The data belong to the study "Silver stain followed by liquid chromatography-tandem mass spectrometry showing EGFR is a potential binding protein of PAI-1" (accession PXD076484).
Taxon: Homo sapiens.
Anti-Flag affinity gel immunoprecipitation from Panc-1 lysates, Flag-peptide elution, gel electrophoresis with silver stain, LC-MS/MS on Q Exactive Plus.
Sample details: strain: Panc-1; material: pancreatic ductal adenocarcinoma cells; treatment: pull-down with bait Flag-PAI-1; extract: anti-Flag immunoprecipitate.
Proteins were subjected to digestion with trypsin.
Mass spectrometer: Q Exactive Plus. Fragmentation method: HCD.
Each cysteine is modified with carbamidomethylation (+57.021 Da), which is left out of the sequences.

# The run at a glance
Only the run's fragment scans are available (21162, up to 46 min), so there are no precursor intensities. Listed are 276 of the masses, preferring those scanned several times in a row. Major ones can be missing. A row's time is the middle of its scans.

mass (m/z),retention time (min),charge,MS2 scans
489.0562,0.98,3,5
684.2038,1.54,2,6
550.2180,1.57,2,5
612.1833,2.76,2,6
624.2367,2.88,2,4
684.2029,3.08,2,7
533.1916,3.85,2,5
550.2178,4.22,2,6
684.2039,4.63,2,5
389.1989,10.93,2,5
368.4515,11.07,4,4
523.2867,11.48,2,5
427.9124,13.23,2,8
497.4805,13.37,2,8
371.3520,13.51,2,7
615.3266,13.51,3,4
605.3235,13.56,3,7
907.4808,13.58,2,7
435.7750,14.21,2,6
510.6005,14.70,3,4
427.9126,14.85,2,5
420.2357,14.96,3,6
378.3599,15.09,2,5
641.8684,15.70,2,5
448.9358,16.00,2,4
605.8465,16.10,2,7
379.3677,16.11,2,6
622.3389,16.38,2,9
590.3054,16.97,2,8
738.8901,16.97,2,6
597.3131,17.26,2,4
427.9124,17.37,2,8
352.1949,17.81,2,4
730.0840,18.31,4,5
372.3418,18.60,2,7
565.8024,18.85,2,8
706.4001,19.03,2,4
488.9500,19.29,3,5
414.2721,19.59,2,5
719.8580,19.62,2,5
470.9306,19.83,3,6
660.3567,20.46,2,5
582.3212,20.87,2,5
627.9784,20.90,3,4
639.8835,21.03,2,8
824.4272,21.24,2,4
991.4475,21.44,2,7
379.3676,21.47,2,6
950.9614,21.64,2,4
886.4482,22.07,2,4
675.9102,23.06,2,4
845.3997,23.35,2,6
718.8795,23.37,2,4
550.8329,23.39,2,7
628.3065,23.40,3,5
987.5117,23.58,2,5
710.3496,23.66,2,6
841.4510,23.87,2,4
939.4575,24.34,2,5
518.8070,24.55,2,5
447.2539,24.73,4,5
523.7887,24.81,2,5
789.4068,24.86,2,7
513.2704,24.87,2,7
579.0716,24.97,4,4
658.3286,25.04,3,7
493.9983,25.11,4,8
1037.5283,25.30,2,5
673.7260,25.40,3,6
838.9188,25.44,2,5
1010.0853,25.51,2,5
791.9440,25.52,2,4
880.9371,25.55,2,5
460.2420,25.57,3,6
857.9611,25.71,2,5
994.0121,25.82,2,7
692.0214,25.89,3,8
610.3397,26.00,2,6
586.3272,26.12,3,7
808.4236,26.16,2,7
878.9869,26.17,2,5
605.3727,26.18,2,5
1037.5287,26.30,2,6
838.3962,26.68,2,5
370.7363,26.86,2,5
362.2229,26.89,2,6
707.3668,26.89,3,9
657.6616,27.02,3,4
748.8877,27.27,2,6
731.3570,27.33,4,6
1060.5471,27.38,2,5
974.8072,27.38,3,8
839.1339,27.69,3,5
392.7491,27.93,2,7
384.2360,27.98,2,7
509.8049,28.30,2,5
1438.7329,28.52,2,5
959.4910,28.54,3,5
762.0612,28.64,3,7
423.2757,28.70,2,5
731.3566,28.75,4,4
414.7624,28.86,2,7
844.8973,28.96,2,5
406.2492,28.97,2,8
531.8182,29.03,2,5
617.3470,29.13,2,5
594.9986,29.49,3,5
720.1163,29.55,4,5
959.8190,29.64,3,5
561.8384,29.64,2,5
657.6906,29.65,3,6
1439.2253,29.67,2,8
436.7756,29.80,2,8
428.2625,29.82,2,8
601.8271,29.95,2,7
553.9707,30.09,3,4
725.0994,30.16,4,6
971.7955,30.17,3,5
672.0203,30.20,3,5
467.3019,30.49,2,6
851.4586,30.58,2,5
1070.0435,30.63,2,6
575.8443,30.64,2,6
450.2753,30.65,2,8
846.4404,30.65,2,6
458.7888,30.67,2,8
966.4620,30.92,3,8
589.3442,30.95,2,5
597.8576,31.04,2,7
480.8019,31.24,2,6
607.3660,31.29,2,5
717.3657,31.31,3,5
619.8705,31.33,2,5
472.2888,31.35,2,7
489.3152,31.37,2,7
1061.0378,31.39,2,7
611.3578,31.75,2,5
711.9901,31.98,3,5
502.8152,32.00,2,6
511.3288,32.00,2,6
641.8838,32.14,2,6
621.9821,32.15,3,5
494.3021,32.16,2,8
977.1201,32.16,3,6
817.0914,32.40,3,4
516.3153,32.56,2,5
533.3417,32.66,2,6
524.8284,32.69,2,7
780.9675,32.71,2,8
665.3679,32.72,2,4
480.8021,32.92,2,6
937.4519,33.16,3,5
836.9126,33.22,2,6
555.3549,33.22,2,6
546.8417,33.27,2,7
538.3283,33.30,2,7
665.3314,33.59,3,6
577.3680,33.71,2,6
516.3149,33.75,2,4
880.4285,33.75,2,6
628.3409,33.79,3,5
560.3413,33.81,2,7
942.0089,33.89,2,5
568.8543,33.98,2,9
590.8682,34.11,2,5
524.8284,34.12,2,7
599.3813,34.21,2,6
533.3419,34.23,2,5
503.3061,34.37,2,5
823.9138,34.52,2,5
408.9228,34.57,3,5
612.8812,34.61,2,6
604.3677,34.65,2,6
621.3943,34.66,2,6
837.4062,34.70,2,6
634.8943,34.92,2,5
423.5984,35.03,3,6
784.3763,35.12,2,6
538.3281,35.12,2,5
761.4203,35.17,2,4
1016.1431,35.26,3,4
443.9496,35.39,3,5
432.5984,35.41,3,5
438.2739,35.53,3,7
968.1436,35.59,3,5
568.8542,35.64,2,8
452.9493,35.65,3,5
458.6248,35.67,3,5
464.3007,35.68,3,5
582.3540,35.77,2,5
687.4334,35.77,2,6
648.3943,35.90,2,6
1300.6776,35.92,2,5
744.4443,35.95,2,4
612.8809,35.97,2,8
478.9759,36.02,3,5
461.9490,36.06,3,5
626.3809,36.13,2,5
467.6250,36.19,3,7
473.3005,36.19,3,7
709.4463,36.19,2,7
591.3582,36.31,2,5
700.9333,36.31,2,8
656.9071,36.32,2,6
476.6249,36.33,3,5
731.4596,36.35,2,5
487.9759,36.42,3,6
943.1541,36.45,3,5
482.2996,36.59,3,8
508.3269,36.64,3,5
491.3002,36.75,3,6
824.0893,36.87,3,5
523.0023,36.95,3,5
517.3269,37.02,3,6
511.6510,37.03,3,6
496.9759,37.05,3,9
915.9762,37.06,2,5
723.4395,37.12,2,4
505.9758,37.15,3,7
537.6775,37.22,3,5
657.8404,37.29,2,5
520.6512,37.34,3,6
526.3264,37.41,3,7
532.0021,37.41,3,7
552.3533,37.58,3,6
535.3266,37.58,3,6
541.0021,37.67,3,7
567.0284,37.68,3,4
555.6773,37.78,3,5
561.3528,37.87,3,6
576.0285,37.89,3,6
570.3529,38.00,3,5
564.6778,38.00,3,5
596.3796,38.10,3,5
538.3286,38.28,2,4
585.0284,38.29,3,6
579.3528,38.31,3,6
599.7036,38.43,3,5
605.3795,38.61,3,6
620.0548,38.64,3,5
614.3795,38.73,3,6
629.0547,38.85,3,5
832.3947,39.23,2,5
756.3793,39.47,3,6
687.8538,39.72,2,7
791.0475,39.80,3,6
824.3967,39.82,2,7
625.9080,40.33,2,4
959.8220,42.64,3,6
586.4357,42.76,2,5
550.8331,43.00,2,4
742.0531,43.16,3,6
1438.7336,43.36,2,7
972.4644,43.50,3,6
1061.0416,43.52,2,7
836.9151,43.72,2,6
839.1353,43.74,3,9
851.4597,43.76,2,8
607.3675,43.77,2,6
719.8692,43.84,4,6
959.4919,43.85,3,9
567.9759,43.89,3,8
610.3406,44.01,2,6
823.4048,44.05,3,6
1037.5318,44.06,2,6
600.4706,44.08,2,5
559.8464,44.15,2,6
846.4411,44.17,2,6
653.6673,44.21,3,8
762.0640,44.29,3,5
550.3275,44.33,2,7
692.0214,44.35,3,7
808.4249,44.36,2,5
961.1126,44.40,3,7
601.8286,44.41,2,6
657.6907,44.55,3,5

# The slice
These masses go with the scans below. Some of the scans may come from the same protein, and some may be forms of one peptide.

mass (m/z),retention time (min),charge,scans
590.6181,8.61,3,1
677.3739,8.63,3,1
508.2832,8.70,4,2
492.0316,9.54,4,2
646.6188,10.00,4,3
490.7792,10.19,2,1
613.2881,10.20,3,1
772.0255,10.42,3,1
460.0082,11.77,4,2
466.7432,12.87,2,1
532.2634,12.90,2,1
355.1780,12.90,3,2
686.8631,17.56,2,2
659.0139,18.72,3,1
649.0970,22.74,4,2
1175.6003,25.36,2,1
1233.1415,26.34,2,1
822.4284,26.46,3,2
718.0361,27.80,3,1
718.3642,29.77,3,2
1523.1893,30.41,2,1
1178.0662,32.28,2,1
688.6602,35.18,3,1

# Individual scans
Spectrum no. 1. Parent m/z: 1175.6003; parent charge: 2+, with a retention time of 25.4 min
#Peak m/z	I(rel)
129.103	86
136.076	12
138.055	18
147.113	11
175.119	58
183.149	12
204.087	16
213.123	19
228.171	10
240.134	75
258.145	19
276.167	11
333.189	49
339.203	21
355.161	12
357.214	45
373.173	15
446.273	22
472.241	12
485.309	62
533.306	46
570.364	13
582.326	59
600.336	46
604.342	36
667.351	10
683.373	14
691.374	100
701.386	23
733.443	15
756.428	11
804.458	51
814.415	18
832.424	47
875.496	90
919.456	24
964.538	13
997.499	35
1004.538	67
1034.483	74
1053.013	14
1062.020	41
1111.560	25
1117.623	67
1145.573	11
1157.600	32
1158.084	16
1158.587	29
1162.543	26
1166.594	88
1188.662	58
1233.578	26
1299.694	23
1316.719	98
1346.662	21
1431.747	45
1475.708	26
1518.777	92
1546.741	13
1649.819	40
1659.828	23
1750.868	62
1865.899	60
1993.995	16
Leading candidate: KVEKDTMSDQALEALSASLGTR
Match confidence: 0.99
Fragment matches: 691.374 [y7] | 1316.719 [y13] | 1518.777 [y15] | 875.496 [y9] | 1166.594 [precursor-H2O 2+] | 240.134 [internal EK-H2O] | 1034.483 [b9] | 1004.538 [y10] | 1117.623 [y11] | 485.309 [b4] | 1750.868 [y17] | 1865.899 [y18] | 582.326 [b5-H2O] | 1188.662 [y12] | 175.119 [y1] | 804.458 [y8] | 333.189 [y3] | 832.424 [b7] | 600.336 [b5] | 533.306 [y5] | 357.214 [b3] | 1431.747 [y14] | 1062.020 [y20 2+] | 1649.819 [y16] | 604.342 [y6] | 997.499 [y19 2+] | 1233.578 [b11] | 1475.708 [b13] | 1162.543 [b10] | 1111.560 [y21 2+] | 919.456 [b8] | 701.386 [b6] | 1659.828 [b15] | 1299.694 [y13-NH3] | 446.273 [y4] | 1346.662 [b12] | 339.203 [b3-H2O] | 258.145 [internal EK] | 814.415 [b7-H2O] | 1993.995 [y19] | 373.173 [internal EKD] | 683.373 [b6-H2O] | 1053.013 [y20-H2O 2+] | 1546.741 [b14] | 355.161 [internal EKD-H2O] | 472.241 [internal VEKD] | 276.167 [y2] | 228.171 [b2]

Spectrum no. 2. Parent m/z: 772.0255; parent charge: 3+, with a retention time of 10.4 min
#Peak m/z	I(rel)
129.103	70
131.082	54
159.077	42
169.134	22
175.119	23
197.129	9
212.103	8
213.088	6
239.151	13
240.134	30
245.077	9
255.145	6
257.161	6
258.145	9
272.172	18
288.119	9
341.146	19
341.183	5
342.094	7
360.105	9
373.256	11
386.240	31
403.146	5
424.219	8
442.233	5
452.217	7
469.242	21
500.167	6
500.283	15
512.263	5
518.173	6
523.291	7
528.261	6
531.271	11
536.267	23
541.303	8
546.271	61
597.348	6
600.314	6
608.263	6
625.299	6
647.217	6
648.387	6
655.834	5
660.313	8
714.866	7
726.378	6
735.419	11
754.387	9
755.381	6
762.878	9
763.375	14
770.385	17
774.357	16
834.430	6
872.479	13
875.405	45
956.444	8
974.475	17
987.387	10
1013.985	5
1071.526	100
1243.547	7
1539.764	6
Leading candidate: SAEDDEKPDQKPVTNECVPR
Match confidence: 0.99
Fragment matches: 1071.526 [y9] | 131.082 [a2] | 875.405 [y7] | 159.077 [b2] | 240.134 [internal EK-H2O] | 536.267 [y9 2+] | 175.119 [y1] | 169.134 [internal PV-CO] | 469.242 [internal KPDQ] | 341.146 [internal PDQ] | 272.172 [y2] | 770.385 [y13 2+] | 974.475 [y8] | 774.357 [y6] | 531.271 [y4] | 987.387 [b9] | 245.077 [internal ED] | 258.145 [internal EK] | 197.129 [internal PV] | 288.119 [b3] | 360.105 [internal EDD] | 660.313 [y5] | 342.094 [internal EDD-H2O] | 1243.547 [b11] | 500.167 [b5-H2O] | 518.173 [b5] | 647.217 [b6] | 600.314 [y10 2+] | 213.088 [internal PD] | 834.430 [y14 2+] | 1539.764 [y13] | 255.145 [y2-NH3] | 257.161 [internal QK] | 655.834 [y11-NH3 2+] | 403.146 [b4] | 341.183 [internal KPD] | 1013.985 [y17 2+]

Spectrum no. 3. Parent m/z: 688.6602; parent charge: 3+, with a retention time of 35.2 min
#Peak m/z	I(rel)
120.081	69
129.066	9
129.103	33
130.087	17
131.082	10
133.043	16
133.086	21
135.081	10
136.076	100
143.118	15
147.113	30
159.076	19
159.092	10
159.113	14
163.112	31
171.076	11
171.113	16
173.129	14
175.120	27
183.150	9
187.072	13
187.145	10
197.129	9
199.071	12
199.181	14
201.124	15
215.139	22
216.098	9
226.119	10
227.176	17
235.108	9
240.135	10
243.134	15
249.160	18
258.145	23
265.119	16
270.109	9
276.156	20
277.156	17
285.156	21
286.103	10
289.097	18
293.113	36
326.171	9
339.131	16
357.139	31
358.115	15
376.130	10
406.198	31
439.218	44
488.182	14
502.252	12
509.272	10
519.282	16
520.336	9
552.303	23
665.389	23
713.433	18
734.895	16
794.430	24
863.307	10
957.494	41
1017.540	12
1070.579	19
Leading candidate: ESSAMCQSLLYELLYEK
Match confidence: 0.99
Fragment matches: 136.076 [Y immonium] | 439.218 [y3] | 957.494 [y7] | 129.103 [y1-H2O] | 357.139 [b4-H2O] | 406.198 [internal LYE] | 147.113 [y1] | 794.430 [y6] | 552.303 [y4] | 258.145 [y2-H2O] | 665.389 [y5] | 276.156 [y2] | 1070.579 [y8] | 130.087 [y1-NH3] | 133.043 [C(cam) immonium] | 519.282 [internal LLYE] | 488.182 [b5-H2O] | 199.071 [b2-H2O] | 286.103 [b3-H2O] | 376.130 [internal CQS] | 863.307 [b8-H2O]

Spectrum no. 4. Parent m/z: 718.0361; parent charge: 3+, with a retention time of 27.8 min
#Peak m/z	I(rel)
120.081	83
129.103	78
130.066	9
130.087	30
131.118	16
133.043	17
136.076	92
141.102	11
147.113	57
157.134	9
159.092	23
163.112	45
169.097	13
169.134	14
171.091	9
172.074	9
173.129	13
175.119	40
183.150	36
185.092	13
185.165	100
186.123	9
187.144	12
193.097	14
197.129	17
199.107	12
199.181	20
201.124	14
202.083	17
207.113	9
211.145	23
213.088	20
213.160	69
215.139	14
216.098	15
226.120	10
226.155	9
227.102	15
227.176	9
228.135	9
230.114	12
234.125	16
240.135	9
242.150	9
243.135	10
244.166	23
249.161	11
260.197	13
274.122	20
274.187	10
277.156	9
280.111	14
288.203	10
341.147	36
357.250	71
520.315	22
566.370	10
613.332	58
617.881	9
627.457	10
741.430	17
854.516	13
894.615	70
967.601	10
Leading candidate: VLLCFSNGNHYDIVYPIK
Match confidence: 0.90
Fragment matches: 185.165 [a2] | 136.076 [Y immonium] | 120.081 [F immonium] | 129.103 [y1-H2O] | 357.250 [y3] | 213.160 [b2] | 147.113 [y1] | 130.087 [y1-NH3] | 520.315 [y4] | 133.043 [C(cam) immonium] | 260.197 [y2]

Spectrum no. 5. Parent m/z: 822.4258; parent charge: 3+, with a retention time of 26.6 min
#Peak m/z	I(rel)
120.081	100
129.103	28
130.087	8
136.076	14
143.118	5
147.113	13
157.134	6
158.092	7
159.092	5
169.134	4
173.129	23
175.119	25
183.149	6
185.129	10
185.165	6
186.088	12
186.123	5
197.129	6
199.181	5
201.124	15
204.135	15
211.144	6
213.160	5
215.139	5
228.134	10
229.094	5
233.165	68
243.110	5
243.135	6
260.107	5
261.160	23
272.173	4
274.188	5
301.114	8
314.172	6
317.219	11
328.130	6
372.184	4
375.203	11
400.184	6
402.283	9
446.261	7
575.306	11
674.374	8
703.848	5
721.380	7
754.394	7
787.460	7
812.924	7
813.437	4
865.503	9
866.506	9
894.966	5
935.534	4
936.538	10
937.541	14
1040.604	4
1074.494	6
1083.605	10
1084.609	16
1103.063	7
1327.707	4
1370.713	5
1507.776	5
Leading candidate: FLNADVQGIHSENGPVLVEELGK
Match confidence: 0.99
Fragment matches: 120.081 [F immonium] | 233.165 [a2] | 129.103 [y1-H2O] | 261.160 [b2] | 204.135 [y2] | 147.113 [y1] | 186.088 [internal NA] | 575.306 [y5] | 317.219 [y3] | 375.203 [b3] | 228.134 [internal LN] | 301.114 [internal NAD] | 130.087 [y1-NH3] | 674.374 [y6] | 158.092 [internal NA-CO] | 446.261 [y4] | 1103.063 [y21 2+] | 754.394 [y14 2+] | 787.460 [y7] | 197.129 [internal PV] | 185.165 [internal VL-CO] | 400.184 [internal NADV] | 243.135 [internal EL] | 215.139 [internal EL-CO] | 1370.713 [y13] | 1507.776 [y14] | 894.966 [y17-NH3 2+] | 213.160 [internal VL] | 186.123 [y2-H2O] | 169.134 [internal PV-CO] | 1040.604 [y10]

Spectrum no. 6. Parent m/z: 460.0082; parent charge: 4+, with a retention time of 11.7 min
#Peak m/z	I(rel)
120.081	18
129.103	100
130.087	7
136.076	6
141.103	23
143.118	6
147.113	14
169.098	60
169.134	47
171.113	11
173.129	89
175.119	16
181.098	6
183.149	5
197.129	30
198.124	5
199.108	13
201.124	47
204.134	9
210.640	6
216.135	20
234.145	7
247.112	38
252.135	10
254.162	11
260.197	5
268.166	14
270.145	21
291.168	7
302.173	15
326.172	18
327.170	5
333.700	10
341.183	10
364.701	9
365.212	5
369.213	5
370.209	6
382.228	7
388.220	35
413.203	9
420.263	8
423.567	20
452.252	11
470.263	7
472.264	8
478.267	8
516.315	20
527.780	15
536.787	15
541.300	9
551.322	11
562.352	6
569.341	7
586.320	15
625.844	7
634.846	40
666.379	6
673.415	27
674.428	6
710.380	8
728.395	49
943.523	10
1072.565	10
Leading candidate: SLTPAVPVESKPDKPSGK
Match confidence: 0.99
Fragment matches: 129.103 [y1-H2O] | 173.129 [a2] | 169.098 [internal PA] | 728.395 [y7] | 169.134 [internal VP-CO] | 201.124 [b2] | 634.846 [y12 2+] | 388.220 [y4] | 197.129 [internal VP] | 141.103 [internal PA-CO] | 270.145 [internal TPA] | 423.567 [y12 3+] | 516.315 [y5] | 216.135 [internal SK] | 326.172 [internal PVE] | 536.787 [y10 2+] | 527.780 [y10-H2O 2+] | 586.320 [y11 2+] | 302.173 [b3] | 268.166 [internal PAV] | 147.113 [y1] | 199.108 [internal TP] | 452.252 [b5-H2O] | 551.322 [b6-H2O] | 171.113 [internal AV] | 341.183 [internal KPD] | 943.523 [y9] | 1072.565 [y10] | 252.135 [internal TPA-H2O] | 413.203 [internal PVES] | 541.300 [internal PVESK] | 204.134 [y2] | 364.701 [y7 2+] | 710.380 [y7-H2O] | 472.264 [y9 2+] | 625.844 [y12-H2O 2+] | 130.087 [y1-NH3] | 291.168 [y3] | 470.263 [b5] | 143.118 [internal AV-CO] | 666.379 [b7] | 370.209 [y4-H2O] | 181.098 [internal TP-H2O] | 198.124 [internal SK-H2O] | 369.213 [internal TPAV]

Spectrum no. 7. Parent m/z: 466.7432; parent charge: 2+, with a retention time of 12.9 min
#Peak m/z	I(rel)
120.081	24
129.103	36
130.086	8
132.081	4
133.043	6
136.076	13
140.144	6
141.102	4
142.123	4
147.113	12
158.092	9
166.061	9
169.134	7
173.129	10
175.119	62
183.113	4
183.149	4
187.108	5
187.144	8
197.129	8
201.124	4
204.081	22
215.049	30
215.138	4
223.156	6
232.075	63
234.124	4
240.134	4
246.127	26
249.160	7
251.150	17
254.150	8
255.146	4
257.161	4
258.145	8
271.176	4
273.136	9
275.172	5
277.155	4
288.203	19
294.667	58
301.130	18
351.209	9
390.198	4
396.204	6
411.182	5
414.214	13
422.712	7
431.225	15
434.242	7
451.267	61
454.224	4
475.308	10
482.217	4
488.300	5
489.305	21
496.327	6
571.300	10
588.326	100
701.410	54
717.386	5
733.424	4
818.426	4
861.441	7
Leading candidate: ACIHYLR
Match confidence: 0.99
Fragment matches: 588.326 [y4] | 232.075 [b2] | 175.119 [y1] | 451.267 [y3] | 294.667 [y4 2+] | 701.410 [y5] | 204.081 [a2] | 288.203 [y2] | 301.130 [internal HY] | 251.150 [internal IH] | 431.225 [y6 2+] | 414.214 [internal IHY] | 136.076 [Y immonium] | 571.300 [y4-NH3] | 273.136 [internal HY-CO] | 158.092 [y1-NH3] | 351.209 [y5 2+] | 434.242 [y3-NH3] | 861.441 [y6] | 249.160 [internal YL-CO] | 422.712 [y6-NH3 2+] | 223.156 [internal IH-CO] | 133.043 [C(cam) immonium] | 411.182 [internal CIH] | 271.176 [y2-NH3] | 277.155 [internal YL] | 482.217 [b4] | 454.224 [a4]

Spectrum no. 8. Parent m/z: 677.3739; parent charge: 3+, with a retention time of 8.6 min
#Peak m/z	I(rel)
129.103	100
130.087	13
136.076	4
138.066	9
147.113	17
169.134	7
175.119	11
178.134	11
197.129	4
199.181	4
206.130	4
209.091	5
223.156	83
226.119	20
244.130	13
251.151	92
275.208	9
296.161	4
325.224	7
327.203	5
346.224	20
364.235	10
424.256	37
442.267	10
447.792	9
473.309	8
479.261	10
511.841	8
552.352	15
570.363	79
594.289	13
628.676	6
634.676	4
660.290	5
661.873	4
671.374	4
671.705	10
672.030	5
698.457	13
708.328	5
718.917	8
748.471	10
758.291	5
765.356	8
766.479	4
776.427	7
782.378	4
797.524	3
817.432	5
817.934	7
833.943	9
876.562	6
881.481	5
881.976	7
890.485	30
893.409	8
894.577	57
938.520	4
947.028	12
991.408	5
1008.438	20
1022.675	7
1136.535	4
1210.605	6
Leading candidate: HLLDDNGQDKPVKPPTKK
Match confidence: 0.99
Fragment matches: 129.103 [y1-H2O] | 251.151 [b2] | 223.156 [a2] | 570.363 [y5] | 894.577 [y8] | 424.256 [internal KPPT] | 890.485 [y16 2+] | 346.224 [b3-H2O] | 1008.438 [b9] | 147.113 [y1] | 552.352 [y5-H2O] | 244.130 [internal DK] | 130.087 [y1-NH3] | 698.457 [y6] | 594.289 [b5] | 947.028 [y17 2+] | 671.705 [precursor-NH3 3+] | 479.261 [b4] | 364.235 [b3] | 447.792 [y8 2+] | 275.208 [y2] | 833.943 [y15 2+] | 893.409 [b8] | 718.917 [y13 2+] | 765.356 [b7] | 473.309 [y4] | 511.841 [y9 2+] | 776.427 [y14 2+] | 325.224 [internal KPV] | 169.134 [internal PV-CO] | 1022.675 [y9] | 881.976 [y16-NH3 2+] | 876.562 [y8-H2O] | 708.328 [b6] | 991.408 [b9-NH3] | 327.203 [internal PTK] | 881.481 [y16-H2O 2+] | 197.129 [internal PV] | 1136.535 [b10] | 296.161 [internal PPT] | 671.374 [precursor-H2O 3+] | 938.520 [y17-NH3 2+] | 797.524 [y7]

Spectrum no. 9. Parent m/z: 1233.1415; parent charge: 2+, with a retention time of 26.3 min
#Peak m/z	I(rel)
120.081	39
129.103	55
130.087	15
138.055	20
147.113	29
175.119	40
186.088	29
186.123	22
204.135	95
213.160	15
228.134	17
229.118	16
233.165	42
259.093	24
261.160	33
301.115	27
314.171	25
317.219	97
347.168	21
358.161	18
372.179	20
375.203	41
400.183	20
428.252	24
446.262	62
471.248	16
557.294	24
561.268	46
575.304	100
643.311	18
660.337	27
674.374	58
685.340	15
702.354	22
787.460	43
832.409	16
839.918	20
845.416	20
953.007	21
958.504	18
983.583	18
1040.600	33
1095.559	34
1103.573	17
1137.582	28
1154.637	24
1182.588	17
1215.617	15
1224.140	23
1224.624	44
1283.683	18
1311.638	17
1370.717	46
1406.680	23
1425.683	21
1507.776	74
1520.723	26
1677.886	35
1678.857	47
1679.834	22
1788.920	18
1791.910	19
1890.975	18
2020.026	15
Same neutral mass as scan 5, in a different charge state and at about the same time. Recurring here: that scan's y3, y4, y5, y6, y7, y10, y13 and y14.
Leading candidate: FLNADVQGIHSENGPVLVEELGK
Match confidence: 0.99
Fragment matches: 575.304 [y5] | 317.219 [y3] | 204.135 [y2] | 1507.776 [y14] | 446.262 [y4] | 674.374 [y6] | 129.103 [y1-H2O] | 1370.717 [y13] | 561.268 [b5] | 1224.624 [precursor-NH3 2+] | 787.460 [y7] | 233.165 [a2] | 375.203 [b3] | 120.081 [F immonium] | 1677.886 [y16] | 1095.559 [b10] | 261.160 [b2] | 1040.600 [y10] | 186.088 [internal NA] | 147.113 [y1] | 660.337 [b6] | 301.115 [internal NAD] | 557.294 [y5-H2O] | 1154.637 [y11] | 428.252 [y4-H2O] | 259.093 [internal EE] | 1224.140 [precursor-H2O 2+] | 186.123 [y2-H2O] | 953.007 [y18 2+] | 1425.683 [b13] | 372.179 [internal EEL] | 839.918 [b16 2+] | 400.183 [internal NADV] | 845.416 [b8] | 1791.910 [b17] | 1890.975 [b18] | 1788.920 [y17-NH3] | 643.311 [b6-NH3] | 958.504 [b9] | 358.161 [internal VEE] | 983.583 [y9] | 1283.683 [y12] | 228.134 [internal LN] | 1311.638 [b12] | 1182.588 [b11] | 471.248 [internal LVEE] | 229.118 [internal VE] | 2020.026 [b19] | 130.087 [y1-NH3] | 213.160 [internal VL]

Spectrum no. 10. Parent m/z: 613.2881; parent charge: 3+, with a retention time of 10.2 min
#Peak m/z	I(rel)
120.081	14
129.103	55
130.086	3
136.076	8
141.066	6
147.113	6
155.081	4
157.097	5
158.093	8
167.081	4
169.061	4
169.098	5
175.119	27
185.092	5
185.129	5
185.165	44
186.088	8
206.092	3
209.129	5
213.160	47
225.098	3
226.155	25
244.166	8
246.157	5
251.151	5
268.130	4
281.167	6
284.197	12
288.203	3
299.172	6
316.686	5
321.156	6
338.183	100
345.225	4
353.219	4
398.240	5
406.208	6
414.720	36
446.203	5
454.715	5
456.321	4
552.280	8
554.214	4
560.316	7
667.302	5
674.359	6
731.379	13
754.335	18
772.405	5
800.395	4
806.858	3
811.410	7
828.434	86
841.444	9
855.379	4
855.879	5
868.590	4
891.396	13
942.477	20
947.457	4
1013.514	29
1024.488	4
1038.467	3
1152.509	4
Leading candidate: KPSTSGQNFHSDVDYR
Match confidence: 0.99
Fragment matches: 338.183 [y2] | 175.119 [y1] | 226.155 [b2] | 754.335 [y6] | 120.081 [F immonium] | 891.396 [y7] | 552.280 [y4] | 136.076 [Y immonium] | 158.093 [y1-NH3] | 321.156 [y2-NH3] | 157.097 [b3 2+] | 209.129 [b2-NH3] | 446.203 [y7 2+] | 667.302 [y5] | 855.879 [y15 2+ isotope] | 855.379 [y15 2+] | 268.130 [y4-NH3 2+] | 947.457 [b9] | 800.395 [b8] | 1152.509 [y9] | 1038.467 [y8] | 806.858 [y14 2+]
Likely co-fragmented peptide: VLANPGNSQVAR, 2+, precursor 613.34. Ions: 213.160 [b2] | 246.157 [y2] | 284.197 [b3] | 345.225 [y3] | 398.240 [b4] | 560.316 [y5] | 674.359 [y6] | 731.379 [y7] | 828.434 [y8] | 942.477 [y9] | 1013.514 [y10]

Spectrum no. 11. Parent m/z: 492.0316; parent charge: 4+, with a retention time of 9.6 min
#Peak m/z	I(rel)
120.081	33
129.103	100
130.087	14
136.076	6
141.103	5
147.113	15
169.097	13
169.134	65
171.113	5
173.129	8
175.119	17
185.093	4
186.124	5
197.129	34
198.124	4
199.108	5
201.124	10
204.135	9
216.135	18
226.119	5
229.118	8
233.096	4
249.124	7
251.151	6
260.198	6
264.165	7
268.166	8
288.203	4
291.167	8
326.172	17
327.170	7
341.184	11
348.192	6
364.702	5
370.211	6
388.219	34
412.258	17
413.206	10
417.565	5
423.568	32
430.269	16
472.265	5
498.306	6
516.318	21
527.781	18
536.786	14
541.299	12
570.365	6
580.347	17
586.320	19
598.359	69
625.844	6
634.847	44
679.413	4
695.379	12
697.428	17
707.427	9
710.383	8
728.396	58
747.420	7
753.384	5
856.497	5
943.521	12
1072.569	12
Compared with scan 6, this peptide measures about 128.09 Da heavier. Shared peaks include scan 6's y7 2+, y9, y9 2+, y10, y10 2+, y11 2+, y12 2+ and y12 3+. Moved by the same mass: scan 6's b3 to 430.269 (b4 here), b5 to 598.359 (b6 here).
Leading candidate: KSLTPAVPVESKPDKPSGK
Match confidence: 0.99
Fragment matches: 129.103 [y1-H2O] | 598.359 [b6] | 169.134 [internal VP-CO] | 728.396 [y7] | 634.847 [y12 2+] | 388.219 [y4] | 197.129 [internal VP] | 423.568 [y12 3+] | 516.318 [y5] | 586.320 [y11 2+] | 216.135 [b2] | 527.781 [y10-H2O 2+] | 580.347 [b6-H2O] | 412.258 [b4-H2O] | 326.172 [internal PVE] | 697.428 [b7] | 430.269 [b4] | 147.113 [y1] | 536.786 [y10 2+] | 130.087 [y1-NH3] | 169.097 [internal PA] | 541.299 [internal PVESK] | 1072.569 [y10] | 943.521 [y9] | 341.184 [internal KPD] | 201.124 [internal SL] | 413.206 [internal PVES] | 204.135 [y2] | 710.383 [y7-H2O] | 229.118 [internal VE] | 268.166 [internal PAV] | 291.167 [y3] | 173.129 [internal SL-CO] | 264.165 [b5 2+] | 370.211 [y4-H2O] | 625.844 [y12-H2O 2+] | 570.365 [a6] | 498.306 [y5-H2O] | 141.103 [internal PA-CO] | 472.265 [y9 2+] | 171.113 [internal AV] | 856.497 [y8] | 364.702 [y7 2+] | 199.108 [b2-NH3] | 186.124 [y2-H2O] | 198.124 [b2-H2O] | 185.093 [internal PS] | 679.413 [b7-H2O]

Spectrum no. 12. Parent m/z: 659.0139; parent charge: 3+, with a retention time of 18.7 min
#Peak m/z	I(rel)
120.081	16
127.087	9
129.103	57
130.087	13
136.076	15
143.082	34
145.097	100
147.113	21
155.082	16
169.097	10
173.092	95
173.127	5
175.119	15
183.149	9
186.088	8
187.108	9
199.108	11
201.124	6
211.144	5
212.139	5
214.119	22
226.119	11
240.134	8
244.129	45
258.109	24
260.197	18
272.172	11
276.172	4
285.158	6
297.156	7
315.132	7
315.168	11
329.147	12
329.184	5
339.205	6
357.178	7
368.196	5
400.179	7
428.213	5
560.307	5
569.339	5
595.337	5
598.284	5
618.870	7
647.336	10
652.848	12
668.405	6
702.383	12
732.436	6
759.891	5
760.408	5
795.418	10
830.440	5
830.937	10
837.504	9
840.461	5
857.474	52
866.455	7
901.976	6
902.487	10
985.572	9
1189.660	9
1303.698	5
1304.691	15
Leading candidate: TAAAAADVN[Deamidated]GFKPLSGNELK
Match confidence: 0.99
Fragment matches: 145.097 [a2] | 173.092 [b2] | 129.103 [y1-H2O] | 857.474 [y8] | 244.129 [b3] | 143.082 [internal AA] | 258.109 [internal AAD] | 214.119 [internal AAA] | 147.113 [y1] | 260.197 [y2] | 120.081 [F immonium] | 155.082 [b2-H2O] | 1304.691 [y12] | 130.087 [y1-NH3] | 652.848 [y12 2+] | 702.383 [y13 2+] | 329.147 [internal AAAD] | 226.119 [b3-H2O] | 315.168 [b4] | 795.418 [y15 2+] | 647.336 [y6] | 830.937 [y16 2+] | 985.572 [y9] | 183.149 [internal PL-CO] | 1189.660 [y11] | 297.156 [b4-H2O] | 866.455 [y17 2+] | 357.178 [internal NEL] | 285.158 [internal AAAA] | 201.124 [internal LS] | 901.976 [y18 2+] | 759.891 [y14 2+] | 598.284 [internal PLSGNE] | 368.196 [b5-H2O] | 595.337 [y11 2+] | 211.144 [internal PL] | 560.307 [y5] | 173.127 [internal LS-CO] | 840.461 [y8-NH3] | 276.172 [internal FK]

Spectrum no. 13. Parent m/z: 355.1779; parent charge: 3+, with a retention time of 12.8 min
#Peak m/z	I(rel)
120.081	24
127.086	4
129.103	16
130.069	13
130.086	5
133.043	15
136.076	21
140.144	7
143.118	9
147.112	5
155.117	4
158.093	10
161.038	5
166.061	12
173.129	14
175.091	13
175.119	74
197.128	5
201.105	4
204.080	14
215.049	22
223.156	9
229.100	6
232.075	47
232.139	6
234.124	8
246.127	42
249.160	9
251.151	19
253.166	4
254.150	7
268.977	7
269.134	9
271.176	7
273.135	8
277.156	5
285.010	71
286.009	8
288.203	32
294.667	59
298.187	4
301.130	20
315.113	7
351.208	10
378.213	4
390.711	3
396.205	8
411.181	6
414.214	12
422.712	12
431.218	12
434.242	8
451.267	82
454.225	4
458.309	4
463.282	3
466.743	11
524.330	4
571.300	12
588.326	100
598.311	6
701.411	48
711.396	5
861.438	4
Relative to scan 7, this peptide measures about 131.04 Da heavier. The peaks in common include that scan's y1, y2, y3, y4, y4 2+, y5, y5 2+ and y6.
Leading candidate: MACIHYLR
Match confidence: 0.99
Fragment matches: 588.326 [y4] | 451.267 [y3] | 175.119 [y1] | 294.667 [y4 2+] | 701.411 [y5] | 232.075 [internal AC] | 288.203 [y2] | 136.076 [Y immonium] | 301.130 [internal HY] | 251.151 [internal IH] | 133.043 [C(cam) immonium] | 204.080 [internal AC-CO] | 175.091 [a2] | 422.712 [y6-NH3 2+] | 414.214 [internal IHY] | 571.300 [y4-NH3] | 466.743 [y7 2+] | 158.093 [y1-NH3] | 351.208 [y5 2+] | 249.160 [internal YL-CO] | 223.156 [internal IH-CO] | 273.135 [internal HY-CO] | 434.242 [y3-NH3] | 271.176 [y2-NH3] | 411.181 [internal CIH] | 277.156 [internal YL] | 861.438 [y6]

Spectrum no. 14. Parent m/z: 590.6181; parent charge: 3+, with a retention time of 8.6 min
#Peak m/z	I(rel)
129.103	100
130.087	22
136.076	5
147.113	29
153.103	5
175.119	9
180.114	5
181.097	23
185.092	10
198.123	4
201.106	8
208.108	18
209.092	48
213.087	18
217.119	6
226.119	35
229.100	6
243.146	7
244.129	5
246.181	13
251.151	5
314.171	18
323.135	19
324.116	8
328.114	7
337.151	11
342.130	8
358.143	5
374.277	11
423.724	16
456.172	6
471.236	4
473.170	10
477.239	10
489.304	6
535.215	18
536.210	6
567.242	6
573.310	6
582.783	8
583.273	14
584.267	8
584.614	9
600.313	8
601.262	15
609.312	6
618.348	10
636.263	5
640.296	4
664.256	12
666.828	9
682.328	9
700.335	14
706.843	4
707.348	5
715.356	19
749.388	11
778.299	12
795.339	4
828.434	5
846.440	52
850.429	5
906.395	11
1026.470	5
Leading candidate: QPDPDENKPMEDKVK
Match confidence: 0.99
Fragment matches: 129.103 [y1-H2O] | 846.440 [y7] | 209.092 [b2-NH3] | 226.119 [b2] | 147.113 [y1] | 130.087 [y1-NH3] | 715.356 [y12 2+] | 323.135 [b3-H2O] | 213.087 [internal PD] | 208.108 [b2-H2O] | 535.215 [b5-H2O] | 423.724 [y7 2+] | 601.262 [internal PMEDK] | 700.335 [internal PMEDKV] | 246.181 [y2] | 664.256 [b6-H2O] | 778.299 [b7-H2O] | 749.388 [y6] | 906.395 [b8-H2O] | 374.277 [y3] | 185.092 [internal PD-CO] | 618.348 [y5] | 473.170 [internal PMED] | 477.239 [y12 3+] | 584.614 [precursor-H2O 3+] | 666.828 [y11 2+] | 584.267 [internal PDENK] | 324.116 [b3-NH3] | 342.130 [internal PDE] | 600.313 [y10-H2O 2+] | 201.106 [internal PM-CO] | 328.114 [internal DPD] | 243.146 [internal NK] | 489.304 [y4] | 456.172 [internal PDEN] | 229.100 [internal PM] | 609.312 [y10 2+] | 358.143 [internal PME] | 244.129 [internal DK] | 828.434 [y7-H2O] | 707.348 [y12-NH3 2+ isotope] | 471.236 [internal NKPM] | 706.843 [y12-NH3 2+] | 198.123 [a2]

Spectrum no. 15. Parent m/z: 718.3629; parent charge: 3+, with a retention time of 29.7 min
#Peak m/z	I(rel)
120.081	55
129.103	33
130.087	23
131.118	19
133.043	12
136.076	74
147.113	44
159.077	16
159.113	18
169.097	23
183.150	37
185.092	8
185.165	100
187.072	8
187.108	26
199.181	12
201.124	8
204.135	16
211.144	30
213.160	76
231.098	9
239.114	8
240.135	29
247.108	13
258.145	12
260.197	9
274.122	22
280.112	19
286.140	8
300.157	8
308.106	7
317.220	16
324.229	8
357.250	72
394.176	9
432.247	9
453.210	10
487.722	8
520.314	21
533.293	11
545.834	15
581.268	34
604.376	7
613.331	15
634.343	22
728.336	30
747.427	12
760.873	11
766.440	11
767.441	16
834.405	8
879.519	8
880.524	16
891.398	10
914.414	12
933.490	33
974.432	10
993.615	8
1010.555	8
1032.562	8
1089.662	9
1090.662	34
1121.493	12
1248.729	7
Relative to scan 4, the neutral mass is about 0.98 Da heavier. Recurring here: scan 4's b2, y1, y2, y3 and y4.
Leading candidate: VLLCFSN[Deamidated]GNHYDIVYPIK
Match confidence: 0.95
Fragment matches: 185.165 [a2] | 213.160 [b2] | 136.076 [Y immonium] | 357.250 [y3] | 120.081 [F immonium] | 147.113 [y1] | 129.103 [y1-H2O] | 130.087 [y1-NH3] | 520.314 [y4] | 133.043 [C(cam) immonium] | 760.873 [y13 2+] | 260.197 [y2] | 1010.555 [y8] | 834.405 [y14 2+]

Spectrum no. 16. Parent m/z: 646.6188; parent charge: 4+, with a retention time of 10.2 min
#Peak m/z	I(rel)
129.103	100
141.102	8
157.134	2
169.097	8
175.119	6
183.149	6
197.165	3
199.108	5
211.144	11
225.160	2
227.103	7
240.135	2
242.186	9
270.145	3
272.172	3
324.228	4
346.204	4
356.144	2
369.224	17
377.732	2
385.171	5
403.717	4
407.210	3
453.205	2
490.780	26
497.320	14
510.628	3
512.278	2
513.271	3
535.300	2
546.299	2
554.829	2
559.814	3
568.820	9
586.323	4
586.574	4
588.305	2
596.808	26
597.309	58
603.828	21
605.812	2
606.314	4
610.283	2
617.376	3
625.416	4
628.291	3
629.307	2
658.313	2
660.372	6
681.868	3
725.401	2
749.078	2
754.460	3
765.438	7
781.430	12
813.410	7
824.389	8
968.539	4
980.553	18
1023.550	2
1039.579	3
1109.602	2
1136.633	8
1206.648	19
Leading candidate: LKPATDKDGKPLLPEPEEKPKPR
Match confidence: 0.98
Fragment matches: 490.780 [y8 2+] | 603.828 [y10 2+] | 1206.648 [y10] | 980.553 [y8] | 497.320 [y4] | 781.430 [y21 3+] | 242.186 [b2] | 765.438 [y13 2+] | 175.119 [y1] | 660.372 [y11 2+] | 385.171 [internal PATD] | 625.416 [y5] | 586.574 [y21 4+ isotope] | 586.323 [y21 4+] | 324.228 [internal PLL] | 513.271 [internal PATDK] | 272.172 [y2] | 510.628 [y13 3+] | 628.291 [internal PATDKD] | 270.145 [internal PAT] | 546.299 [y9-H2O 2+] | 225.160 [b2-NH3] | 356.144 [internal EPE] | 1109.602 [y9] | 749.078 [y20 3+] | 725.401 [y19 3+]

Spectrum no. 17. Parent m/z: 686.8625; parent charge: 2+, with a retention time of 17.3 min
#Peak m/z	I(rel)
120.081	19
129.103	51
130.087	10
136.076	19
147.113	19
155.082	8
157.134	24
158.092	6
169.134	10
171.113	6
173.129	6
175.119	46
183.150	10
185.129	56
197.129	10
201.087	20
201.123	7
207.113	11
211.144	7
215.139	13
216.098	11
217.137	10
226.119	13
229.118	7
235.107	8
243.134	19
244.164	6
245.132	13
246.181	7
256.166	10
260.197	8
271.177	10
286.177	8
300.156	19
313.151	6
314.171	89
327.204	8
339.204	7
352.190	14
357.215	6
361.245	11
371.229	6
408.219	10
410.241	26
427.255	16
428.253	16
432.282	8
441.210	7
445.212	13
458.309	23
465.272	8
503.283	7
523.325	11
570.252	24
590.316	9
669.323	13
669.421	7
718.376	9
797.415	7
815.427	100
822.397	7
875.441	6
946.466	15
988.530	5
Leading candidate: IAELMPGASGAEVK
Match confidence: 0.99
Fragment matches: 815.427 [y9] | 314.171 [b3] | 185.129 [b2] | 129.103 [y1-H2O] | 157.134 [a2] | 201.087 [internal AE] | 147.113 [y1] | 243.134 [internal EL] | 300.156 [internal AEV] | 428.253 [y4-H2O] | 427.255 [b4] | 946.466 [y10] | 245.132 [internal LM] | 445.212 [internal AELM] | 226.119 [internal PGA] | 215.139 [internal EL-CO] | 216.098 [internal GAS] | 408.219 [y9 2+] | 130.087 [y1-NH3] | 217.137 [internal LM-CO] | 590.316 [y6] | 718.376 [y8] | 155.082 [internal PG] | 286.177 [a3] | 441.210 [internal PGASGA] | 201.123 [internal EV-CO] | 229.118 [internal EV] | 246.181 [y2] | 797.415 [y9-H2O] | 503.283 [y5] | 313.151 [internal PGAS] | 357.215 [y3-H2O]

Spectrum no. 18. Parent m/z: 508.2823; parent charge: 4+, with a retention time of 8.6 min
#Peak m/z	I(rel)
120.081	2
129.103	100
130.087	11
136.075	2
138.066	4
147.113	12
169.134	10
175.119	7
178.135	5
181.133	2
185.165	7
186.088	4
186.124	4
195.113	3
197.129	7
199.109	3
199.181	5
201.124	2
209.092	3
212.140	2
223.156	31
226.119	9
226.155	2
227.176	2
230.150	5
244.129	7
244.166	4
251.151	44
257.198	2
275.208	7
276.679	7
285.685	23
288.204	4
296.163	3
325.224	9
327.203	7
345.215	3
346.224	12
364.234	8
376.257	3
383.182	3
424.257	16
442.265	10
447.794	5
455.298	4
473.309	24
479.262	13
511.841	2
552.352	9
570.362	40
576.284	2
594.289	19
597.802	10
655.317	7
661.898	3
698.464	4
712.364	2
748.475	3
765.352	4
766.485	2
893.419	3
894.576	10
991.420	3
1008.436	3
Same neutral mass as scan 8, in a different charge state and at about the same time. The peaks in common include scan 8's y1, y2, y4, y5, y6, y8, y8 2+ and y9 2+.
Leading candidate: HLLDDNGQDKPVKPPTKK
Match confidence: 0.99
Fragment matches: 129.103 [y1-H2O] | 251.151 [b2] | 570.362 [y5] | 223.156 [a2] | 473.309 [y4] | 285.685 [y5 2+] | 594.289 [b5] | 424.257 [internal KPPT] | 479.262 [b4] | 346.224 [b3-H2O] | 147.113 [y1] | 130.087 [y1-NH3] | 894.576 [y8] | 169.134 [internal PV-CO] | 325.224 [internal KPV] | 552.352 [y5-H2O] | 364.234 [b3] | 276.679 [y5-H2O 2+] | 197.129 [internal PV] | 244.129 [internal DK] | 327.203 [internal PTK] | 275.208 [y2] | 230.150 [internal TK] | 199.181 [internal LL-CO] | 447.794 [y8 2+] | 455.298 [y4-H2O] | 186.088 [internal GQ] | 698.464 [y6] | 765.352 [b7] | 1008.436 [b9] | 296.163 [internal PPT] | 199.109 [internal PT] | 376.257 [y3] | 991.420 [b9-NH3] | 893.419 [b8] | 661.898 [y12 2+] | 383.182 [b7 2+] | 195.113 [internal PP] | 257.198 [y2-H2O] | 511.841 [y9 2+] | 226.155 [internal KP] | 212.140 [internal TK-H2O] | 227.176 [internal LL] | 576.284 [b5-H2O]

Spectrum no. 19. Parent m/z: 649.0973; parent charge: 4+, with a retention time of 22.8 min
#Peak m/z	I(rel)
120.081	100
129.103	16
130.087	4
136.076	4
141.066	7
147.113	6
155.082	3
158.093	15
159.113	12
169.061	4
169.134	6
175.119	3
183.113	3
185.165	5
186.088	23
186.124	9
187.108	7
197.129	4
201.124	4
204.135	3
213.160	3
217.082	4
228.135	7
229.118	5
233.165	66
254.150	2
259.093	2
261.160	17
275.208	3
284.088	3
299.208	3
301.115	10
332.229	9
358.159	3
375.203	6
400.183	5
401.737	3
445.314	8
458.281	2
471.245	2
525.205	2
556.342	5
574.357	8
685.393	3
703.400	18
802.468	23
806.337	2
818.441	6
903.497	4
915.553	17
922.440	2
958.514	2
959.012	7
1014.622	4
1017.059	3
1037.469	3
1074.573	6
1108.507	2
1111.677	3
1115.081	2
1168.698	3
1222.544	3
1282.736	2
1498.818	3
Against scan 9, this peptide measures about 128.09 Da heavier. Recurring here: that scan's b2, b3 and y1. Shifted by that mass: scan 9's y2 to 332.229 (y3 here), y3 to 445.314 (y4 here), y4 to 574.357 (y5 here), y5 to 703.400 (y6 here), y6 to 802.468 (y7 here).
Leading candidate: FLNADVQGIHSENGPVLVEELGKK
Match confidence: 0.99
Fragment matches: 120.081 [F immonium] | 233.165 [a2] | 802.468 [y7] | 186.088 [internal NA] | 703.400 [y6] | 261.160 [b2] | 915.553 [y8] | 129.103 [y1-H2O] | 158.093 [internal NA-CO] | 301.115 [internal NAD] | 332.229 [y3] | 186.124 [internal GK] | 445.314 [y4] | 574.357 [y5] | 959.012 [y18-NH3 2+] | 228.135 [internal LN] | 147.113 [y1] | 818.441 [y15 2+] | 1074.573 [y20 2+] | 169.134 [internal PV-CO] | 375.203 [b3] | 400.183 [internal NADV] | 185.165 [internal VL-CO] | 556.342 [y10 2+] | 229.118 [internal VE] | 130.087 [y1-NH3] | 903.497 [y17 2+] | 1014.622 [y9] | 201.124 [internal VE-CO] | 197.129 [internal PV] | 217.082 [internal SE] | 275.208 [y2] | 685.393 [y6-H2O] | 1111.677 [y10] | 213.160 [internal VL] | 1498.818 [y14] | 299.208 [internal LGK] | 1017.059 [y19 2+] | 401.737 [y7 2+] | 1168.698 [y11] | 358.159 [internal VEE] | 155.082 [internal GP] | 458.281 [y8 2+] | 471.245 [internal LVEE] | 259.093 [internal EE] | 254.150 [internal GPV] | 1282.736 [y12]

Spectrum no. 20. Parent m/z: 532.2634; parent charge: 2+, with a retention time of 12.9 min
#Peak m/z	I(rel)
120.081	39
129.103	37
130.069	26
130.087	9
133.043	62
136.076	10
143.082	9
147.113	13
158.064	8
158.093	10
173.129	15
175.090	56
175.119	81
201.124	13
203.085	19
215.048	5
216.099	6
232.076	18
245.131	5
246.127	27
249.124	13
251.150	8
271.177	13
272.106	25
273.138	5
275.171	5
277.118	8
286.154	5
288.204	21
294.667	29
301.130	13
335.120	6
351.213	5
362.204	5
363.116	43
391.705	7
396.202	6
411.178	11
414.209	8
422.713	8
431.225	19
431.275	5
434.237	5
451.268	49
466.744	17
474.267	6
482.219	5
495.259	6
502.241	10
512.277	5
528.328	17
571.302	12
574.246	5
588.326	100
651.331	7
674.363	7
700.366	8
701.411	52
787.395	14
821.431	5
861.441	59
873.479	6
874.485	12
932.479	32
Same neutral mass as scan 13, in a different charge state and at about the same time. Recurring here: scan 13's y2, y3, y4, y4 2+, y5, y5 2+, y6 and y7 2+.
Leading candidate: MACIHYLR
Match confidence: 0.99
Fragment matches: 588.326 [y4] | 175.119 [y1] | 133.043 [C(cam) immonium] | 861.441 [y6] | 175.090 [a2] | 701.411 [y5] | 451.268 [y3] | 363.116 [b3] | 932.479 [y7] | 294.667 [y4 2+] | 288.204 [y2] | 203.085 [b2] | 431.225 [y6 2+] | 232.076 [internal AC] | 466.744 [y7 2+] | 301.130 [internal HY] | 271.177 [y2-NH3] | 571.302 [y4-NH3] | 136.076 [Y immonium] | 158.093 [y1-NH3] | 422.713 [y6-NH3 2+] | 251.150 [internal IH] | 335.120 [a3] | 286.154 [y4-NH3 2+] | 351.213 [y5 2+] | 574.246 [internal CIHY] | 434.237 [y3-NH3] | 482.219 [internal ACIH]

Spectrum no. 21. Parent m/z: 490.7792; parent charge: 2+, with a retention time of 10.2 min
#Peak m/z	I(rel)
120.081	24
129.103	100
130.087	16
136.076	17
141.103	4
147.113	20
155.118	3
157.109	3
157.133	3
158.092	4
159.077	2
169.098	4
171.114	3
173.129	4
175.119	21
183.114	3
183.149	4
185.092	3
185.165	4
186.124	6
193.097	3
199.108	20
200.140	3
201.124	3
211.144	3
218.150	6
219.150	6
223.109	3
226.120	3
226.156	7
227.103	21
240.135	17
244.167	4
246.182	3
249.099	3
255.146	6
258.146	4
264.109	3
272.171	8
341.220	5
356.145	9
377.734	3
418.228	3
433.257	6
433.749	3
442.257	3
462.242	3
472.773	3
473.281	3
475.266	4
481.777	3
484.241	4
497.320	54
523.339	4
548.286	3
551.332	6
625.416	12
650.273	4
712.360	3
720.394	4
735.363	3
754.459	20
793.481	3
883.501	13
Against scan 16, this peptide measures about 1602.90 Da lighter. Shared peaks include that scan's y1, y2, y4 and y5.
Leading candidate: PEEKPKPR
Match confidence: 0.99
Fragment matches: 497.320 [y4] | 175.119 [y1] | 227.103 [b2] | 199.108 [a2] | 754.459 [y6] | 883.501 [y7] | 625.416 [y5] | 356.145 [b3] | 272.171 [y2] | 255.146 [y2-NH3] | 158.092 [y1-NH3] | 484.241 [b4] | 377.734 [y6 2+] | 442.257 [y7 2+] | 157.109 [y1-H2O] | 481.777 [precursor-H2O 2+]

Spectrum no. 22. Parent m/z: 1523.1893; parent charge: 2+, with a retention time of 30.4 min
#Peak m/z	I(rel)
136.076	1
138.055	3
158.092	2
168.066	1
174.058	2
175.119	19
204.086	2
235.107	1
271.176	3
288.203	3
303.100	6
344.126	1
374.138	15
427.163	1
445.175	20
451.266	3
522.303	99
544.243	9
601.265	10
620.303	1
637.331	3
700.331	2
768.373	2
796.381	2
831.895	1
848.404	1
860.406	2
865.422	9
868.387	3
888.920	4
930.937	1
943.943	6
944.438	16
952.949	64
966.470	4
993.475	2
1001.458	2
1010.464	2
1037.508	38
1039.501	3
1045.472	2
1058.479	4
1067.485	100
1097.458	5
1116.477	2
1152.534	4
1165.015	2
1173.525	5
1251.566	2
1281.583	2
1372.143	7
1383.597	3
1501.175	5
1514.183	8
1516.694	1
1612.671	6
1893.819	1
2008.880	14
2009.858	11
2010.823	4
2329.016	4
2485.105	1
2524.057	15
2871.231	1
Leading candidate: [Acetyl]-MEAAVGVPDGGDQGGAGPREDATPMDAYLR
Match confidence: 0.99
Fragment matches: 1067.485 [y21 2+] | 522.303 [y4] | 952.949 [y18 2+] | 1037.508 [y9] | 445.175 [b4] | 175.119 [y1] | 944.438 [y18-NH3 2+] | 374.138 [b3] | 2524.057 [b26] | 2008.880 [b21] | 601.265 [b6] | 865.422 [y7] | 544.243 [b5] | 1514.183 [precursor-H2O 2+] | 1372.143 [y28 2+] | 303.100 [b2] | 943.943 [y18-H2O 2+] | 1173.525 [y23 2+] | 2329.016 [y23-NH3] | 888.920 [y17 2+] | 1152.534 [y10] | 1058.479 [y21-H2O 2+] | 966.470 [y8] | 288.203 [y2] | 271.176 [y2-NH3] | 451.266 [y3] | 637.331 [y5] | 1251.566 [y25 2+] | 1001.458 [y19-H2O 2+] | 860.406 [y16 2+] | 1010.464 [y19 2+] | 1281.583 [y11] | 700.331 [b7] | 1165.015 [y23-NH3 2+] | 158.092 [y1-NH3] | 1116.477 [y22-NH3 2+] | 174.058 [b1] | 768.373 [y6] | 848.404 [y7-NH3] | 2871.231 [b29] | 427.163 [b4-H2O] | 136.076 [Y immonium] | 831.895 [y15 2+] | 2485.105 [y25-NH3] | 344.126 [internal PMD] | 620.303 [y5-NH3] | 235.107 [internal AY]

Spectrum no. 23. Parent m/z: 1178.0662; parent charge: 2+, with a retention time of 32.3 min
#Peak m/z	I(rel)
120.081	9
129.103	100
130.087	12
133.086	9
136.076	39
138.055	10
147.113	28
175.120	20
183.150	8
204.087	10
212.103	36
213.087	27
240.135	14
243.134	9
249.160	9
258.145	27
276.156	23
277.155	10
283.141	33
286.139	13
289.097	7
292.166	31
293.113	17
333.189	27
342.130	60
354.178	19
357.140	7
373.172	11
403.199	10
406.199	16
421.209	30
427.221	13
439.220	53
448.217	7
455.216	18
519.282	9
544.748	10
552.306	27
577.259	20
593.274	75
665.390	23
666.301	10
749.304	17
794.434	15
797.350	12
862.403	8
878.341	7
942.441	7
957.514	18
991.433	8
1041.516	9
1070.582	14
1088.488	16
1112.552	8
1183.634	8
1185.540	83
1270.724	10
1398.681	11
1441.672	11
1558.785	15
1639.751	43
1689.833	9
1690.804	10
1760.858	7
Compared with scan 3, the neutral mass is about 291.16 Da heavier. The peaks in common include that scan's y1, y2, y3, y4, y5, y6 and y8.
Leading candidate: YKESSAMCQSLLYELLYEK
Match confidence: 0.99
Fragment matches: 129.103 [y1-H2O] | 439.220 [y3] | 136.076 [Y immonium] | 292.166 [b2] | 421.209 [b3] | 147.113 [y1] | 258.145 [y2-H2O] | 552.306 [y4] | 665.390 [y5] | 276.156 [y2] | 577.259 [b5-H2O] | 406.199 [internal LYE] | 794.434 [y6] | 1558.785 [y12] | 1070.582 [y8] | 797.350 [b7] | 130.087 [y1-NH3] | 403.199 [b3-H2O] | 1689.833 [y13] | 519.282 [internal LLYE] | 1760.858 [y14]

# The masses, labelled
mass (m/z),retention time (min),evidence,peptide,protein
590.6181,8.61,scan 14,QPDPDENKPMEDKVK,CAST
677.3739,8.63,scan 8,HLLDDNGQDKPVKPPTKK,CAST
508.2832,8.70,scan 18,HLLDDNGQDKPVKPPTKK,CAST
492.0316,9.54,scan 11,KSLTPAVPVESKPDKPSGK,CAST
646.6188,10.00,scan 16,LKPATDKDGKPLLPEPEEKPKPR,CAST
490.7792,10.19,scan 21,PEEKPKPR,CAST
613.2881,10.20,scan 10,KPSTSGQNFHSDVDYR,OTUD4
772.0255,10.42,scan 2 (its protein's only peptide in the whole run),SAEDDEKPDQKPVTNECVPR,SYTL2 (or a close relative) (rests on one peptide)
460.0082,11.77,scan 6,SLTPAVPVESKPDKPSGK,CAST
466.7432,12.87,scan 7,ACIHYLR,OTUD4
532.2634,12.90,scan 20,MACIHYLR,OTUD4
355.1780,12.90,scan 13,MACIHYLR,OTUD4
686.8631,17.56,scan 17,IAELMPGASGAEVK,PSMC5
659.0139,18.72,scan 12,TAAAAADVN[Deamidated]GFKPLSGNELK,a variant or close relative of OTUD4
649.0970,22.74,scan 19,FLNADVQGIHSENGPVLVEELGKK,OTUD4
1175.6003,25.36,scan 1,KVEKDTMSDQALEALSASLGTR,CAST
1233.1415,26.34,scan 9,FLNADVQGIHSENGPVLVEELGK,OTUD4
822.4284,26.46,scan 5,FLNADVQGIHSENGPVLVEELGK,OTUD4
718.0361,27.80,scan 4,VLLCFSNGNHYDIVYPIK,OTUD4
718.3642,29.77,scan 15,VLLCFSN[Deamidated]GNHYDIVYPIK,OTUD4
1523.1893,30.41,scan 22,[Acetyl]-MEAAVGVPDGGDQGGAGPREDATPMDAYLR,OTUD4
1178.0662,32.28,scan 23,YKESSAMCQSLLYELLYEK,OTUD4
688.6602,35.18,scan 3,ESSAMCQSLLYELLYEK,OTUD4

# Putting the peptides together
- Scans 1, 6, 8, 11, 14, 16, 18 and 21: 7 peptides of Calpastatin (CAST, P20810). These scans cover residues 132-150, 280-301, 341-363, 582-596 and 620-637 of its 708 residues.
- Scans 3, 4, 5, 7, 9, 10, 12, 13, 15, 19, 20, 22 and 23: 10 peptides of OTU domain-containing protein 4 (OTUD4, Q01804) or of its close relatives.